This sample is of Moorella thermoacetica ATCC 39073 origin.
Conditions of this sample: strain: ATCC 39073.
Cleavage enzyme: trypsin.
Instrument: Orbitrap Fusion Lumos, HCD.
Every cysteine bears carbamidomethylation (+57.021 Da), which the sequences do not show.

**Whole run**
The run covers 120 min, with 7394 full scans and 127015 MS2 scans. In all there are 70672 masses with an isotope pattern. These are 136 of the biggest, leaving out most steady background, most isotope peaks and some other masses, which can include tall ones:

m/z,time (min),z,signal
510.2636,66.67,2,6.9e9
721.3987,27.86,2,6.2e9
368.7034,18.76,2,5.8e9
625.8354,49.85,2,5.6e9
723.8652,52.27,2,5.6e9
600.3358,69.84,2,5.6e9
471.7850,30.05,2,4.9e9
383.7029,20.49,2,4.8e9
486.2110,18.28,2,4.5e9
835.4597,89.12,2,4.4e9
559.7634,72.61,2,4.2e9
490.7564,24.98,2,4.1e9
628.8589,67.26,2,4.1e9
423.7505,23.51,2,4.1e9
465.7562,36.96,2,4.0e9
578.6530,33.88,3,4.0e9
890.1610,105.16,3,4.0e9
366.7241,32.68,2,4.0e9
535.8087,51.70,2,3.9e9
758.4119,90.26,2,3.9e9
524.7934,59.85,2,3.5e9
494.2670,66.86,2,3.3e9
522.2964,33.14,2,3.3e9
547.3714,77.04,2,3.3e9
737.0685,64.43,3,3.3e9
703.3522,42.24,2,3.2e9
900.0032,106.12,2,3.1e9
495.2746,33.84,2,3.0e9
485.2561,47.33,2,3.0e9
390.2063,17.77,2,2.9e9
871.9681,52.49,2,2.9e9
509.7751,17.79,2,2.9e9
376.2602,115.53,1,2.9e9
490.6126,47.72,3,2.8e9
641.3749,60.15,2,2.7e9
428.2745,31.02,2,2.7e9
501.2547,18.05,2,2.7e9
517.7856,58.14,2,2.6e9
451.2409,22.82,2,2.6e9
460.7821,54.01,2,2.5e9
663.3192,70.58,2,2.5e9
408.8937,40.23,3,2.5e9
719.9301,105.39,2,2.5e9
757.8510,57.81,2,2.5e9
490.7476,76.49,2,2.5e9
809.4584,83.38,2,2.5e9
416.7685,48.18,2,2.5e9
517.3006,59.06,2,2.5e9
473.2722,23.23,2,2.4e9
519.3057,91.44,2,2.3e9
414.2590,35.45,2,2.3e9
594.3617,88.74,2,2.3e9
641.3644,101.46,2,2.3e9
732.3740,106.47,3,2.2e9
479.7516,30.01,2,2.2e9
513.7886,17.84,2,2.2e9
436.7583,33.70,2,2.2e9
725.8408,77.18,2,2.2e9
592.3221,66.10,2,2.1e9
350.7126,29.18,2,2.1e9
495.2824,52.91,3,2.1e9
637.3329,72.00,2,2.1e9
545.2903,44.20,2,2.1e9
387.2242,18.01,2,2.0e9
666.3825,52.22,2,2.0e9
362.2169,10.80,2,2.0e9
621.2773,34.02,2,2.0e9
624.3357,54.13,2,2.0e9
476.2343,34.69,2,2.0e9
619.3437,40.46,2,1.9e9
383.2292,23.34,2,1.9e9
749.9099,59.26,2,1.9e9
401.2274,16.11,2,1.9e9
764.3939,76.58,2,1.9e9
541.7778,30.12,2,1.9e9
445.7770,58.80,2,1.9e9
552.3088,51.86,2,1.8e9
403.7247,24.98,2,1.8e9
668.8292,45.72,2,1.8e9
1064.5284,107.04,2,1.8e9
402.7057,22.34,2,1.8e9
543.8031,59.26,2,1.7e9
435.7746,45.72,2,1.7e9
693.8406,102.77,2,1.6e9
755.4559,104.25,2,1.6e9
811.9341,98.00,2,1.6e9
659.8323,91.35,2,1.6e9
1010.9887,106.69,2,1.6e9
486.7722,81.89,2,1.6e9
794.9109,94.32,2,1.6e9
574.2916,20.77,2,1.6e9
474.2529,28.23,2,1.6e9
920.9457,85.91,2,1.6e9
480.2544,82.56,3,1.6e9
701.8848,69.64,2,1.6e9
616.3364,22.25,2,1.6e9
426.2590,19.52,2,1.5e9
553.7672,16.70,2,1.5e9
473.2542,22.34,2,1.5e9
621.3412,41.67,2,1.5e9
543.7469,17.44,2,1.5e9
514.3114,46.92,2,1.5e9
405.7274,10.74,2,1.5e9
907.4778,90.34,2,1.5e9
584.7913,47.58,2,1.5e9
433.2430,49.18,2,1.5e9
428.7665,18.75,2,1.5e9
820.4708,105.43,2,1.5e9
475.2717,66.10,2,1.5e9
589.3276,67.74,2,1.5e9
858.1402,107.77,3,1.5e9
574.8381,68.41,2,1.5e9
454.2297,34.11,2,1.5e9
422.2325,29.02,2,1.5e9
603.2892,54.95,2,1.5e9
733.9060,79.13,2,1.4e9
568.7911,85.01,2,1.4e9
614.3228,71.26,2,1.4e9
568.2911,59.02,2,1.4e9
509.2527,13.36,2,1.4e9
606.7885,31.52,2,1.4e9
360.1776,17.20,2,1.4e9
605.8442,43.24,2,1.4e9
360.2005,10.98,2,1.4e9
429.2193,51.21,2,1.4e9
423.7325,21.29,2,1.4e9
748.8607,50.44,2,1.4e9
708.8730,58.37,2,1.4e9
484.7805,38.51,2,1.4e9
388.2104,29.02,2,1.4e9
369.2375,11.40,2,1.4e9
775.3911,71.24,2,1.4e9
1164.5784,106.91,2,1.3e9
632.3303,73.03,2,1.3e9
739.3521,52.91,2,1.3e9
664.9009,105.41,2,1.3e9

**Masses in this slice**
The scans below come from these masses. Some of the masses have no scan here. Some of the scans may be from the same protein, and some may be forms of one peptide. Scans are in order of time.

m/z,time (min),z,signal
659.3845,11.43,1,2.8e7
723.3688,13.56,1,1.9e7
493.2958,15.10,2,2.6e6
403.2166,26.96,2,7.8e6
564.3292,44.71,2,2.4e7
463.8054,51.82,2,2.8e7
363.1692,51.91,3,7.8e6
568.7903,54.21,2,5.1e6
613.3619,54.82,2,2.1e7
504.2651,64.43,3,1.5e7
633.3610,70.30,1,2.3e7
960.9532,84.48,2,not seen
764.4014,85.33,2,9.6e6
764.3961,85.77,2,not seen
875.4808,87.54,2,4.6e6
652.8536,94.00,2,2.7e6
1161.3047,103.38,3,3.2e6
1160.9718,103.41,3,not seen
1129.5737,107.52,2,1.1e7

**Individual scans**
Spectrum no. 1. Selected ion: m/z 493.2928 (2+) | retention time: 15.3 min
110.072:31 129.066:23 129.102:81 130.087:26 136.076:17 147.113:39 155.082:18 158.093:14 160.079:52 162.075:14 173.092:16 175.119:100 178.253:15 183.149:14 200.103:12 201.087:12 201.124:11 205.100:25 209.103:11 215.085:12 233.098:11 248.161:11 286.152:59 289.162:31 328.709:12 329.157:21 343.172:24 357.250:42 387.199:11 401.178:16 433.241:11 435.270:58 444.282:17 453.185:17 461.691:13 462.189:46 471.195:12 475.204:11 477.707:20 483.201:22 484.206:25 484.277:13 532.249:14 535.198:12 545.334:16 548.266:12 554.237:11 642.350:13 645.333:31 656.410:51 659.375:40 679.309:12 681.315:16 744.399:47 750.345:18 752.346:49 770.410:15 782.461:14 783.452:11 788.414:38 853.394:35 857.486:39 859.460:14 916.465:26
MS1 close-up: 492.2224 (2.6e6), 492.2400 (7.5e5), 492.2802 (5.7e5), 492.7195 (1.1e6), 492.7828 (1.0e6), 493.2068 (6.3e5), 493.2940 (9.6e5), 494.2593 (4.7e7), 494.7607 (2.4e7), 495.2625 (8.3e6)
Putative peptide: KLVLQDNR - 99%
Peaks accounted for: 175.119 = y1 +R, 289.162 = y2 +N, 532.249 = y4 +QD, 645.333 = y5 +L, 744.399 = y6 +V, 857.486 = y7 +L, 158.093 = y1-NH3
Probably co-isolated: AGAENTSPLK, 2+, precursor 494.26. Ions: 129.066 = b2, 147.113 = y1, 200.103 = b3, 357.250 = y3, 444.282 = y4, 545.334 = y5, 659.375 = y6, 788.414 = y7

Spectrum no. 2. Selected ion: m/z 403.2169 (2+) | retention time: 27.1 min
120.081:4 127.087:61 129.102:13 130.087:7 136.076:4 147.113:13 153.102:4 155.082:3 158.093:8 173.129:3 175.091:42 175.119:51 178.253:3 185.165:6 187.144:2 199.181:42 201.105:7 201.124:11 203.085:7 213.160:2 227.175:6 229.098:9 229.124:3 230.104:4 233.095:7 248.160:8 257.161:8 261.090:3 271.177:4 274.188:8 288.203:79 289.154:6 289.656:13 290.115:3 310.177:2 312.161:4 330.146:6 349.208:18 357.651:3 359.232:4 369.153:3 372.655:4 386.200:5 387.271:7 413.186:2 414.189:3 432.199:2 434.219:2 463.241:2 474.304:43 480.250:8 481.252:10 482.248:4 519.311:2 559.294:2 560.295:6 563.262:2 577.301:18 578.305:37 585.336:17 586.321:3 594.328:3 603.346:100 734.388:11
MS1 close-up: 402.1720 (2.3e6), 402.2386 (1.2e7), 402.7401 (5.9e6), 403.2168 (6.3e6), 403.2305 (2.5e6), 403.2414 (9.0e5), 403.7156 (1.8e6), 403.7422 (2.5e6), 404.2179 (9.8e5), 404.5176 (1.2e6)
Putative peptide: AMESLVR - 99%
Peaks accounted for: 175.119 = y1 +R, 274.188 = y2 +V, 387.271 = y3 +L, 474.304 = y4 +S, 603.346 = y5 +E, 734.388 = y6 +M, 203.085 = b2 +AM, 158.093 = y1-NH3, 257.161 = y2-NH3, 585.336 = y5-H2O, 586.321 = y5-NH3, 175.091 = a2

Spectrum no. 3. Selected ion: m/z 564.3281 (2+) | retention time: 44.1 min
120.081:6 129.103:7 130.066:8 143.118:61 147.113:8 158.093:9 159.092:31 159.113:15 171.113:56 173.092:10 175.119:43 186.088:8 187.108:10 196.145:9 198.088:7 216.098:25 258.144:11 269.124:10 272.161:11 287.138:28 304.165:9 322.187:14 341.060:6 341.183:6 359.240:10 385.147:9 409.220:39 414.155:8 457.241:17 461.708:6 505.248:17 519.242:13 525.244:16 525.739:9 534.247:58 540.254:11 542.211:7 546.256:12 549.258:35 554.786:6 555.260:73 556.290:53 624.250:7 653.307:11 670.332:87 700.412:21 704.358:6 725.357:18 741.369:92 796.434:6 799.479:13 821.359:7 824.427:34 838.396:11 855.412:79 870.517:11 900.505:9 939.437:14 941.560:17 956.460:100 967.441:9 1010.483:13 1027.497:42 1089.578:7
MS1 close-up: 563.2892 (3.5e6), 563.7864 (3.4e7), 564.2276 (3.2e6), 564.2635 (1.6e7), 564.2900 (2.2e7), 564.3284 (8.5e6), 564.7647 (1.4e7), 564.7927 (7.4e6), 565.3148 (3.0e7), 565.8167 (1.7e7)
Putative peptide: SVAAVNAVAGIR - 65%
Peaks accounted for: 175.119 = y1 +R, 700.412 = y7, 799.479 = y8 +V, 870.517 = y9 +A, 941.560 = y10 +A, 187.108 = b2 +SV, 258.144 = b3 +A, 158.093 = y1-NH3, 159.113 = a2

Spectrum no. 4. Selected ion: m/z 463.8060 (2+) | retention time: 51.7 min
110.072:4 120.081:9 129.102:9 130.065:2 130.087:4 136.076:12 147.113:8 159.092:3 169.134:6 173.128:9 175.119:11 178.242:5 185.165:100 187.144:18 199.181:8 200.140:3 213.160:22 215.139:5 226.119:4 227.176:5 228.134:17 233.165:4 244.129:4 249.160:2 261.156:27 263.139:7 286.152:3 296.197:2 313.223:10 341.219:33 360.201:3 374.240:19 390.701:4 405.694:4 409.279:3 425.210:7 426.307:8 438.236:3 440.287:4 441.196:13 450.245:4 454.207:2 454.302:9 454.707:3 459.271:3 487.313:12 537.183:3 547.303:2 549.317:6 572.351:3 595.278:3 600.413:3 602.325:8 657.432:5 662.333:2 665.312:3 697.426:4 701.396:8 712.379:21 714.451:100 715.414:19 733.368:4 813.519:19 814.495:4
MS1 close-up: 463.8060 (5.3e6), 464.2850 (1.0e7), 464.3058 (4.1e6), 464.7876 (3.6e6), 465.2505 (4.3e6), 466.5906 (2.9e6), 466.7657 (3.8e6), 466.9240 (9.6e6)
Putative peptide: LVGGLLINK - 99%
Peaks accounted for: 147.113 = y1 +K, 261.156 = y2 +N, 374.240 = y3 +I, 600.413 = y5 +LL, 657.432 = y6 +G, 714.451 = y7 +G, 813.519 = y8 +V, 213.160 = b2 +LV, 440.287 = b5 +GGL, 129.102 = y1-H2O, 130.087 = y1-NH3, 244.129 = y2-NH3, 697.426 = y7-NH3, 185.165 = a2, 200.140 = internal IN-CO, 228.134 = internal IN, 341.219 = internal LIN, 454.302 = internal LLIN
Probably co-isolated: LLELVAGGR, 2+, precursor 464.28. Ions: 175.119 = y1, 227.176 = b2, 360.201 = y4, 459.271 = y5, 572.351 = y6, 701.396 = y7

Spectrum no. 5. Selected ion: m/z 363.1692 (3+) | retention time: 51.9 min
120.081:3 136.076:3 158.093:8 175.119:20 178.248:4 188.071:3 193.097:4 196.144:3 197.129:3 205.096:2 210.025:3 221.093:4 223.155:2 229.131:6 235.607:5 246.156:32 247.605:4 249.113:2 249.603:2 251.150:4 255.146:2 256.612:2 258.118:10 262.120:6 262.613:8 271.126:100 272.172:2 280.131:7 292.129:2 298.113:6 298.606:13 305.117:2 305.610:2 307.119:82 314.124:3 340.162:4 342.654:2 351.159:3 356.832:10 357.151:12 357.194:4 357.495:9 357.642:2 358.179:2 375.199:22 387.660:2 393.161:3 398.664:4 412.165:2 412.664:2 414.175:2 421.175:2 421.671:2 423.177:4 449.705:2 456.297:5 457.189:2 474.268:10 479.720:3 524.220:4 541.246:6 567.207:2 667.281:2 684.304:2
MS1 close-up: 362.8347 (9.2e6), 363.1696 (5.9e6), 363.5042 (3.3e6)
Putative peptide: unknown

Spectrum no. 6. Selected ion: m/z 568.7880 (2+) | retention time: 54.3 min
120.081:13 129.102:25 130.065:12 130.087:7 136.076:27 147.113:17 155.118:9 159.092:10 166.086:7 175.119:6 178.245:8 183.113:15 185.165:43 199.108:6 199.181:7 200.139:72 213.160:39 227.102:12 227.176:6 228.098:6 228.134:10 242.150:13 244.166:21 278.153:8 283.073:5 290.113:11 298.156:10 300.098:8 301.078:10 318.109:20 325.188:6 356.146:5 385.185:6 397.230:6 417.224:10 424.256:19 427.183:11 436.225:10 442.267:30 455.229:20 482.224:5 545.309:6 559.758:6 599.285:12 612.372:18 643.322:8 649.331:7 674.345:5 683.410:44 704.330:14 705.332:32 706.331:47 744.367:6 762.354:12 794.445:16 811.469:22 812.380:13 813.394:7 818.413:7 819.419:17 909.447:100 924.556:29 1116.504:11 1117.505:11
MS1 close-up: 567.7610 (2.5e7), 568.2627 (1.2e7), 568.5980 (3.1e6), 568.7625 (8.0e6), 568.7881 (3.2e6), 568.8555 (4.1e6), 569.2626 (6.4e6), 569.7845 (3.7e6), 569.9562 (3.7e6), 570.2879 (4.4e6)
Putative peptide: NLPYRPETF - 85%
Peaks accounted for: 166.086 = y1 +F, 649.331 = y5, 909.447 = y7 +PY, 455.229 = y7(2+), 228.134 = b2 +NL, 325.188 = b3 +P, 200.139 = a2, 417.224 = internal PYR, 643.322 = internal PYRPE, 744.367 = internal PYRPET, 120.081 = imm. F, 136.076 = imm. Y

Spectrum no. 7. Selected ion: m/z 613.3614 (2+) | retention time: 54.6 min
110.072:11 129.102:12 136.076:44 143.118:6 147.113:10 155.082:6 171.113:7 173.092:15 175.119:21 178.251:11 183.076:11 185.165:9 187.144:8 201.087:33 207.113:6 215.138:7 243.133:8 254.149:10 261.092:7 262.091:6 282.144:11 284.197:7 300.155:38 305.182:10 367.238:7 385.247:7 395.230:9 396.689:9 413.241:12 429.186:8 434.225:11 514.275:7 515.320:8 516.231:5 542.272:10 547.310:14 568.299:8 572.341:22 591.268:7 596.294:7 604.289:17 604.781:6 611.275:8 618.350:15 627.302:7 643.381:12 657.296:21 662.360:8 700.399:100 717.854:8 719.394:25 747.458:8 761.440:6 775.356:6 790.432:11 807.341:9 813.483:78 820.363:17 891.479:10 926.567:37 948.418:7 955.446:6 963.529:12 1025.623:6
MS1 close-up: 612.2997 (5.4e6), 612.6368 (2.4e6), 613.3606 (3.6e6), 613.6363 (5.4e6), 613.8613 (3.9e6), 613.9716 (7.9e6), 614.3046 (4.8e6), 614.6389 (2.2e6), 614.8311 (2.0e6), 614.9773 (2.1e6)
Putative peptide: EAVILGAGPTGLK - 99%
Peaks accounted for: 147.113 = y1 +K, 515.320 = y5, 572.341 = y6 +G, 643.381 = y7 +A, 700.399 = y8 +G, 813.483 = y9 +L, 926.567 = y10 +I, 201.087 = b2 +EA, 300.155 = b3 +V, 413.241 = b4 +I, 129.102 = y1-H2O, 183.076 = b2-H2O, 282.144 = b3-H2O, 395.230 = b4-H2O, 173.092 = a2, 385.247 = a4, 143.118 = internal AV-CO, 155.082 = internal GP, 171.113 = internal AV, 284.197 = internal AVI

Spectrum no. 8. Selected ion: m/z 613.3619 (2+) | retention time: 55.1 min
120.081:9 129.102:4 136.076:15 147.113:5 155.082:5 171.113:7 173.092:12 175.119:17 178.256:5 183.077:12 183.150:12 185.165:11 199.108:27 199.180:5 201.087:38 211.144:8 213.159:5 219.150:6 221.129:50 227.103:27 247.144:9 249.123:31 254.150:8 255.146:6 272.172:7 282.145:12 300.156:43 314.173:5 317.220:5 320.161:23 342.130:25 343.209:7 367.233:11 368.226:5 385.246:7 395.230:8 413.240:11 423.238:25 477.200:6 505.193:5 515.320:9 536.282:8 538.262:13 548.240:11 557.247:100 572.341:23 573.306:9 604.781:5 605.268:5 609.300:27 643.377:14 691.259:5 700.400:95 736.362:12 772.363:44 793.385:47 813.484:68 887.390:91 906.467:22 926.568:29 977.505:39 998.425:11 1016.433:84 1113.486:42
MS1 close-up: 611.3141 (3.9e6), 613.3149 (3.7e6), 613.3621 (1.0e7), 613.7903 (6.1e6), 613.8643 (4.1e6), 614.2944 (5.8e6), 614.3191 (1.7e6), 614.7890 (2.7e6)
The same precursor as scan 7 and at about the same time. Recurring here: that scan's b4, y1, y5, y6, y7, y8, y9 and y10.
Putative peptide: EAVILGAGPTGLK - 99%
Peaks accounted for: 147.113 = y1 +K, 317.220 = y3 +GL, 515.320 = y5 +PT, 572.341 = y6 +G, 643.377 = y7 +A, 700.400 = y8 +G, 813.484 = y9 +L, 926.568 = y10 +I, 201.087 = b2 +EA, 300.156 = b3 +V, 413.240 = b4 +I, 129.102 = y1-H2O, 183.077 = b2-H2O, 282.145 = b3-H2O, 395.230 = b4-H2O, 173.092 = a2, 385.246 = a4
Probably co-isolated: IPEDYADTFR, 2+, precursor 613.79. Ions: 175.119 = y1, 211.144 = b2, 423.238 = y3, 538.262 = y4, 609.300 = y5, 772.363 = y6, 887.390 = y7, 1016.433 = y8, 1113.486 = y9

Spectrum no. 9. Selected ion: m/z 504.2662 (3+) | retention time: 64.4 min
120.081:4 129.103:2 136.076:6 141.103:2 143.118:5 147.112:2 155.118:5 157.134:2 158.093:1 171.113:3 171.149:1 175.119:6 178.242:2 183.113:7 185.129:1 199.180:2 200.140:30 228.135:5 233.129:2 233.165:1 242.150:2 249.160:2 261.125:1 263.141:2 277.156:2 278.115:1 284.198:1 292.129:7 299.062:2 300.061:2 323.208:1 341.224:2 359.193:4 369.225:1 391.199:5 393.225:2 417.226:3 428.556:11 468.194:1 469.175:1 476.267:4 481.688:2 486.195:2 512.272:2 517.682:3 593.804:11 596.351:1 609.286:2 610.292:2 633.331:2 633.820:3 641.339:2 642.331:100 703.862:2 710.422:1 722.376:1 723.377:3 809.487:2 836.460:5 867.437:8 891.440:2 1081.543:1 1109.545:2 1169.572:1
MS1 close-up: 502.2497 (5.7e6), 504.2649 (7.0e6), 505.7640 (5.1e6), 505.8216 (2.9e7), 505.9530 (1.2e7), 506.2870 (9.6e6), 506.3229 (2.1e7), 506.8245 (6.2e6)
Putative peptide: NLPYRPETFFAR - 99%
Peaks accounted for: 175.119 = y1 +R, 393.225 = y3 +FA, 641.339 = y5 +TF, 867.437 = y7 +PE, 512.272 = y8(2+) +R, 593.804 = y9(2+) +Y, 642.331 = y10(2+) +P, 428.556 = y10(3+), 228.135 = b2 +NL, 158.093 = y1-NH3, 1169.572 = y9-NH3, 633.820 = y10-NH3(2+), 200.140 = a2, 233.129 = internal PY-CO, 261.125 = internal PY, 417.226 = internal PYR, 120.081 = imm. F, 136.076 = imm. Y

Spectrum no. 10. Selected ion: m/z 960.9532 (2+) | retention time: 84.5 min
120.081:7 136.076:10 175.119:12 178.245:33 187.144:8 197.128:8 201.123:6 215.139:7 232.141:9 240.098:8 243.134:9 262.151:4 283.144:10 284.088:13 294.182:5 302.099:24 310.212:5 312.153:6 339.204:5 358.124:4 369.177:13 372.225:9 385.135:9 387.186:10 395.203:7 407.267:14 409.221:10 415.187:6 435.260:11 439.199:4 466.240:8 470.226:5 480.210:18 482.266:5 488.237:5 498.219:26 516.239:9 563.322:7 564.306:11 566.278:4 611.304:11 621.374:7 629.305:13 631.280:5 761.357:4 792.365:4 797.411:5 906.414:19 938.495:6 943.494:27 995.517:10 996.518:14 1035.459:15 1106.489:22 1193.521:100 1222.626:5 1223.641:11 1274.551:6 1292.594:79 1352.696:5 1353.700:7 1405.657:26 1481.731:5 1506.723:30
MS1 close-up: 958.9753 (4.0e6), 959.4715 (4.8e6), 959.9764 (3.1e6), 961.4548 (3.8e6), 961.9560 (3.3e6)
Putative peptide: EGDITIVSAENYYAYGR - 99%
Peaks accounted for: 175.119 = y1 +R, 232.141 = y2 +G, 395.203 = y3 +Y, 466.240 = y4 +A, 792.365 = y6 +YY, 906.414 = y7 +N, 1035.459 = y8 +E, 1106.489 = y9 +A, 1193.521 = y10 +S, 1405.657 = y12 +IV, 1506.723 = y13 +T, 302.099 = b3 +EGD, 415.187 = b4 +I, 516.239 = b5 +T, 629.305 = b6 +I, 1292.594 = b12, 284.088 = b3-H2O, 498.219 = b5-H2O, 611.304 = b6-H2O, 797.411 = b8-H2O, 387.186 = a4, 488.237 = a5, 187.144 = internal IT-CO, 197.128 = internal IT-H2O, 215.139 = internal IT, 136.076 = imm. Y

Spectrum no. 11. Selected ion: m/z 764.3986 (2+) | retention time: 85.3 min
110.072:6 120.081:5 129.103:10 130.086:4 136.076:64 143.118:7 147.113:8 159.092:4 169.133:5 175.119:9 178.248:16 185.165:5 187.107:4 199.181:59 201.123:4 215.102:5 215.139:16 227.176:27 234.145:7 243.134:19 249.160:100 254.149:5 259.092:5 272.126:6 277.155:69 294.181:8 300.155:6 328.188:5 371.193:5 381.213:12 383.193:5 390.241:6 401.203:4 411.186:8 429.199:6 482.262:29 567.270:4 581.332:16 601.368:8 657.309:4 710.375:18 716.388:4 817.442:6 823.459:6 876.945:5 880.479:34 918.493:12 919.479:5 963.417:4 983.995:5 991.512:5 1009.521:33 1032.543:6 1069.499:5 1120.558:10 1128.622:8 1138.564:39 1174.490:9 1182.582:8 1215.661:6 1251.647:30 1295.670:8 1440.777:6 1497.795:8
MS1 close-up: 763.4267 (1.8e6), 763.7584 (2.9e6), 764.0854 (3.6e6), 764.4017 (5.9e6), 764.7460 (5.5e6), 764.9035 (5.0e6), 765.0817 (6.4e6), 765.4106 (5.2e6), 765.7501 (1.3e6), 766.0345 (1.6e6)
Putative peptide: YLIEEGIEVTSFK - 99%
Peaks accounted for: 147.113 = y1 +K, 294.181 = y2 +F, 381.213 = y3 +S, 482.262 = y4 +T, 581.332 = y5 +V, 710.375 = y6 +E, 823.459 = y7 +I, 880.479 = y8 +G, 1009.521 = y9 +E, 1138.564 = y10 +E, 1251.647 = y11 +I, 277.155 = b2 +YL, 390.241 = b3 +I, 129.103 = y1-H2O, 130.086 = y1-NH3, 991.512 = y9-H2O, 1120.558 = y10-H2O, 249.160 = a2, 201.123 = internal VT, 215.139 = internal IE-CO, 243.134 = internal IE, 259.092 = internal EE, 300.155 = internal EGI, 429.199 = internal IEEG, 120.081 = imm. F, 136.076 = imm. Y
Probably co-isolated: IISVGWHGPQSPLTTDELLAR, 3+, precursor 764.08. Ions: 175.119 = y1, 227.176 = b2, 601.368 = y5, 817.442 = y7, 918.493 = y8, 1128.622 = y10, 1215.661 = y11, 1440.777 = y13, 1497.795 = y14

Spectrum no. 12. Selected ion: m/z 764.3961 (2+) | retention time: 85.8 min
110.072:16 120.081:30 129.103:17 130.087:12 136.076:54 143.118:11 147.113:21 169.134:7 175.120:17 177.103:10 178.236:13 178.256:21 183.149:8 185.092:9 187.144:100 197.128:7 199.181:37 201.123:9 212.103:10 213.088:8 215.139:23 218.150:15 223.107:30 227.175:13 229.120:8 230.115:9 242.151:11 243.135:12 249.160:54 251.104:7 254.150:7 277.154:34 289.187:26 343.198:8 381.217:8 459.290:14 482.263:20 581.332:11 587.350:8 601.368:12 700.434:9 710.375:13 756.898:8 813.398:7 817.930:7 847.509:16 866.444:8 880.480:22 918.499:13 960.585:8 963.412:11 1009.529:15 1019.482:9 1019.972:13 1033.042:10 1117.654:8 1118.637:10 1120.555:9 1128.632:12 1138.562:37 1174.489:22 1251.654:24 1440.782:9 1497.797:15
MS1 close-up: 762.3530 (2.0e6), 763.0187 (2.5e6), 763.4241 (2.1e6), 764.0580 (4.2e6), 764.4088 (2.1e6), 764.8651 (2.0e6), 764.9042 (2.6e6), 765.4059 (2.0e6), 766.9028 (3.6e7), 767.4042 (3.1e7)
Same precursor as scan 11 and at about the same time. Recurring here: scan 11's y3, y4, y5, y6, y8, y9, y10 and y11.
Putative peptide: YLIEEGIEVTSFK - 90%
Peaks accounted for: 147.113 = y1 +K, 381.217 = y3 +SF, 482.263 = y4 +T, 581.332 = y5 +V, 710.375 = y6 +E, 880.480 = y8 +GI, 1009.529 = y9 +E, 1138.562 = y10 +E, 1251.654 = y11 +I, 277.154 = b2 +YL, 129.103 = y1-H2O, 130.087 = y1-NH3, 1120.555 = y10-H2O, 249.160 = a2, 120.081 = imm. F, 136.076 = imm. Y
Probably co-isolated: IISVGWHGPQSPLTTDELLAR, 3+, precursor 764.08. Ions: 175.120 = y1, 227.175 = b2, 601.368 = y5, 918.499 = y8, 1128.632 = y10, 1440.782 = y13, 1497.797 = y14

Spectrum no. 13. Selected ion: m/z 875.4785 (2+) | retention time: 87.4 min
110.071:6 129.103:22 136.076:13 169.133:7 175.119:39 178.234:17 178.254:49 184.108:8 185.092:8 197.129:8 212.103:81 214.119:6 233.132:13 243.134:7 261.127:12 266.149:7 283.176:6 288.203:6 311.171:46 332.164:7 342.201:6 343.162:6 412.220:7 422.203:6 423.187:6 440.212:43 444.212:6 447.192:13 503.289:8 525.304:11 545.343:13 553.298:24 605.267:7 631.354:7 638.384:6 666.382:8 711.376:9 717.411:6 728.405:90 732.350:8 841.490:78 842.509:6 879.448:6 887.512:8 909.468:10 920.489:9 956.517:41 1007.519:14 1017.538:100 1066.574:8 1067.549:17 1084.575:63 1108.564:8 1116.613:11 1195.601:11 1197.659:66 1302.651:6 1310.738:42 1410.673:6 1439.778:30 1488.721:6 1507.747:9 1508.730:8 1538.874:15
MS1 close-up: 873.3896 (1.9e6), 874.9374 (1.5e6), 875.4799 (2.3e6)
Putative peptide: PNVELLQDLPGATINR - 99%
Peaks accounted for: 175.119 = y1 +R, 503.289 = y4 +TIN, 631.354 = y6 +GA, 728.405 = y7 +P, 841.490 = y8 +L, 956.517 = y9 +D, 1084.575 = y10 +Q, 1197.659 = y11 +L, 1310.738 = y12 +L, 1439.778 = y13 +E, 212.103 = b2 +PN, 311.171 = b3 +V, 440.212 = b4 +E, 553.298 = b5 +L, 666.382 = b6 +L, 909.468 = b8 +QD, 711.376 = y7-NH3, 1066.574 = y10-H2O, 1067.549 = y10-NH3, 422.203 = b4-H2O, 423.187 = b4-NH3, 184.108 = a2, 283.176 = a3, 412.220 = a4, 525.304 = a5, 638.384 = a6, 214.119 = internal NV, 243.134 = internal EL, 342.201 = internal VEL, 343.162 = internal NVE

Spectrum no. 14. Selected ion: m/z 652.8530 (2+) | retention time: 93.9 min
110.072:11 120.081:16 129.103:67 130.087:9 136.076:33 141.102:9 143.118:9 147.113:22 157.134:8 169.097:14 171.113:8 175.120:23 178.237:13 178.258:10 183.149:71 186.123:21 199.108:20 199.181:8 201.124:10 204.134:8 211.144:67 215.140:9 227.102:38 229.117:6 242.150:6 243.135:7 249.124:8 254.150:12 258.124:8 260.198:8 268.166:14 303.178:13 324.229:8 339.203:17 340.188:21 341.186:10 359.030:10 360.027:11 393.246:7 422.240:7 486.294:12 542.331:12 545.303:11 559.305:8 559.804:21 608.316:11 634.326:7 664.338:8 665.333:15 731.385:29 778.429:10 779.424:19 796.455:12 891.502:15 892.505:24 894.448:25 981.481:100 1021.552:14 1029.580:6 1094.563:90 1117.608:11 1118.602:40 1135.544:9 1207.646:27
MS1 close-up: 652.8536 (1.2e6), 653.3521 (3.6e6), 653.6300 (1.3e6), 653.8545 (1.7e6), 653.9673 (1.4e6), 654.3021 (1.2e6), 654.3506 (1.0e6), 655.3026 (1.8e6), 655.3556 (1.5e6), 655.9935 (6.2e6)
Putative peptide: PLISYWLEQR - 99%
Peaks accounted for: 175.120 = y1 +R, 303.178 = y2 +Q, 545.303 = y4 +LE, 731.385 = y5 +W, 894.448 = y6 +Y, 981.481 = y7 +S, 1094.563 = y8 +I, 1207.646 = y9 +L, 211.144 = b2 +PL, 324.229 = b3 +I, 393.246 = b4-H2O, 183.149 = a2, 201.124 = internal IS, 215.140 = internal LE-CO, 243.135 = internal LE, 136.076 = imm. Y

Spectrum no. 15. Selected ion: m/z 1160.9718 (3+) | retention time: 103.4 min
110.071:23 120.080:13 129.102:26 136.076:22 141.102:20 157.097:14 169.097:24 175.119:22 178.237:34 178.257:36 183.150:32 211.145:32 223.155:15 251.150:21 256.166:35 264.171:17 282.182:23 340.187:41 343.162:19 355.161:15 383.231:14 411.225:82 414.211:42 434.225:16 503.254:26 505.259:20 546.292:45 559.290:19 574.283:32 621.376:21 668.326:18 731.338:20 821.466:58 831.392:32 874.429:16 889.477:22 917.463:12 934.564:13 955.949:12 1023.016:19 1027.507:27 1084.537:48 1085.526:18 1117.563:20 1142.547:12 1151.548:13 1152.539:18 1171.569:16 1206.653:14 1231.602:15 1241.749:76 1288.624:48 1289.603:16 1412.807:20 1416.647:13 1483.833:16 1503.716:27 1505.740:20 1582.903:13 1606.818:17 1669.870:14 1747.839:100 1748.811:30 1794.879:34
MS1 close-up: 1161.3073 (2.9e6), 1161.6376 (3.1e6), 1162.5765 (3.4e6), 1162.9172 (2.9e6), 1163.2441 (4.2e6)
Putative peptide: GVVVGADLSTGLPGVYAAGDVVAGNPPLLPHAAIQGK - 90%
Peaks accounted for: 821.466 = y8, 934.564 = y9 +L, 1241.749 = y12 +PPL, 621.376 = y12(2+), 1412.807 = y14 +GN, 1483.833 = y15 +A, 1582.903 = y16 +V, 1206.653 = y25(2+), 157.097 = b2 +GV, 256.166 = b3 +V, 129.102 = a2, 343.162 = internal VGAD, 559.290 = internal PGVYAA, 110.071 = imm. H, 136.076 = imm. Y

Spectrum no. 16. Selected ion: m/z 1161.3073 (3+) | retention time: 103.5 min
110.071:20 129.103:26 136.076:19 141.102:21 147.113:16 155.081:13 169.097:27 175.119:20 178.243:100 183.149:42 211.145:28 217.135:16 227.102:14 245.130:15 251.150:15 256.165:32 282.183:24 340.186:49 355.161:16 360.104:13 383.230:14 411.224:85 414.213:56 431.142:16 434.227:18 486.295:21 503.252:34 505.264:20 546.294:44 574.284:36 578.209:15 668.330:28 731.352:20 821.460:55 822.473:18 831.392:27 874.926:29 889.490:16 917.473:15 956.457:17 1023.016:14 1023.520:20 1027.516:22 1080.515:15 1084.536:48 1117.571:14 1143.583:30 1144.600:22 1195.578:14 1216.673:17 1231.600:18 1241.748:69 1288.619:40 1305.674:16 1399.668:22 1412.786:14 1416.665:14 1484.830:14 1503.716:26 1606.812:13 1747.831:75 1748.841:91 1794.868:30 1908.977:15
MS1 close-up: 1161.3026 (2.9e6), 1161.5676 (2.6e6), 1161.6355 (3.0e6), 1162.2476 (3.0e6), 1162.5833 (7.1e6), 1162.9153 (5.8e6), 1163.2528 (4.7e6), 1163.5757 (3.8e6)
Putative peptide: GVVVGADLSTGLPGVYAAGDVVAGNPPLLPHAAIQGK selected as M+1 - 55%
Peaks accounted for: 147.113 = y1 +K, 821.460 = y8, 1241.748 = y12, 1412.786 = y14 +GN, 256.165 = b3 +GVV, 129.103 = a2, 110.071 = imm. H, 136.076 = imm. Y

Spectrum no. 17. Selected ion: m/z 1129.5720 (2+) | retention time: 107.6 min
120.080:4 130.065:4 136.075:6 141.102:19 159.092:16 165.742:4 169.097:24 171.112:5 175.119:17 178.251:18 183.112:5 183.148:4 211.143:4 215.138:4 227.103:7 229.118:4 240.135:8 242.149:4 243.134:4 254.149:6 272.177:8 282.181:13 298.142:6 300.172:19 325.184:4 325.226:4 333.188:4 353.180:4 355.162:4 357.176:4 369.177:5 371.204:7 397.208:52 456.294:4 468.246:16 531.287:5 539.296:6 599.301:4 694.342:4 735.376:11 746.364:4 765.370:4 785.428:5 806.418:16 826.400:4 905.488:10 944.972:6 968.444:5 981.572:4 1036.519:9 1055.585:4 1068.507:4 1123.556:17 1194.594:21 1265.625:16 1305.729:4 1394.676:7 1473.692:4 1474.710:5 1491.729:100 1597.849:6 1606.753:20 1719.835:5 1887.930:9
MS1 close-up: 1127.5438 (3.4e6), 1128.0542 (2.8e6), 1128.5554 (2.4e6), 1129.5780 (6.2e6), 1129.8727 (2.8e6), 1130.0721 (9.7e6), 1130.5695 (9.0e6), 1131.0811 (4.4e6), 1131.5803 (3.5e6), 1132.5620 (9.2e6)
Putative peptide: IWAPALDPEAASMVAGFLQDR - 99%
Peaks accounted for: 175.119 = y1 +R, 531.287 = y4 +LQD, 735.376 = y6 +GF, 806.418 = y7 +A, 905.488 = y8 +V, 1036.519 = y9 +M, 1123.556 = y10 +S, 1194.594 = y11 +A, 1265.625 = y12 +A, 1394.676 = y13 +E, 1491.729 = y14 +P, 746.364 = y14(2+), 1606.753 = y15 +D, 1719.835 = y16 +L, 1887.930 = y18 +PA, 300.172 = b2 +IW, 371.204 = b3 +A, 539.296 = b5 +PA, 1473.692 = y14-H2O, 1474.710 = y14-NH3, 272.177 = a2, 141.102 = internal AP-CO, 169.097 = internal AP, 171.112 = internal VA, 227.103 = internal PE, 229.118 = internal LD, 240.135 = internal APA, 242.149 = internal LQ, 282.181 = internal PAL, 298.142 = internal PEA, 357.176 = internal LQD, 369.177 = internal PEAA, 397.208 = internal PALD, 120.080 = imm. F, 159.092 = imm. W

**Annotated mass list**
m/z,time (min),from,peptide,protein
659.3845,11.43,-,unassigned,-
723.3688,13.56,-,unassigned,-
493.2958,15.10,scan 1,KLVLQDNR,FAD-dependent pyridine nucleotide-disulfide oxidoreductase (Q2RIY5)
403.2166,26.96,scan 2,AMESLVR,FAD-dependent pyridine nucleotide-disulfide oxidoreductase (Q2RIY5)
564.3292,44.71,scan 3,SVAAVNAVAGIR (uncertain),"FAD-dependent pyridine nucleotide-disulfide oxidoreductase (Q2RIY5), if the peptide is right"
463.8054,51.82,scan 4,LVGGLLINK,FAD-dependent pyridine nucleotide-disulfide oxidoreductase (Q2RIY5)
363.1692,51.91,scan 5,unassigned,-
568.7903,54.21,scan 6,NLPYRPETF,FAD-dependent pyridine nucleotide-disulfide oxidoreductase (Q2RIY5)
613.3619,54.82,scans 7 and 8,EAVILGAGPTGLK,FAD-dependent pyridine nucleotide-disulfide oxidoreductase (Q2RIY5)
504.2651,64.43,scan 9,NLPYRPETFFAR,FAD-dependent pyridine nucleotide-disulfide oxidoreductase (Q2RIY5)
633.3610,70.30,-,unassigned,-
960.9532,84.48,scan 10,EGDITIVSAENYYAYGR,FAD-dependent pyridine nucleotide-disulfide oxidoreductase (Q2RIY5)
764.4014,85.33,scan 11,YLIEEGIEVTSFK,FAD-dependent pyridine nucleotide-disulfide oxidoreductase (Q2RIY5)
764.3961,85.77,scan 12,YLIEEGIEVTSFK,FAD-dependent pyridine nucleotide-disulfide oxidoreductase (Q2RIY5)
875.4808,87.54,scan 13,PNVELLQDLPGATINR,FAD-dependent pyridine nucleotide-disulfide oxidoreductase (Q2RIY5)
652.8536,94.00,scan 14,PLISYWLEQR,FAD-dependent pyridine nucleotide-disulfide oxidoreductase (Q2RIY5)
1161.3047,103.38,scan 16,GVVVGADLSTGLPGVYAAGDVVAGNPPLLPHAAIQGK selected as M+1 (uncertain),"FAD-dependent pyridine nucleotide-disulfide oxidoreductase (Q2RIY5), if the peptide is right"
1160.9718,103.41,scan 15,GVVVGADLSTGLPGVYAAGDVVAGNPPLLPHAAIQGK,FAD-dependent pyridine nucleotide-disulfide oxidoreductase (Q2RIY5)
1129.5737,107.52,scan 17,IWAPALDPEAASMVAGFLQDR,FAD-dependent pyridine nucleotide-disulfide oxidoreductase (Q2RIY5)

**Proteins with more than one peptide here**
- Scans 1, 2, 4, 6, 7, 8, 9, 10, 11, 12, 13, 14, 15 and 17: 12 peptides of FAD-dependent pyridine nucleotide-disulfide oxidoreductase (Moth_1290, Q2RIY5). These scans cover residues 25-51, 56-67, 143-162, 176-196, 240-292, 348-364 and 373-385 of its 409 residues. Scans 3 and 16 may belong here too.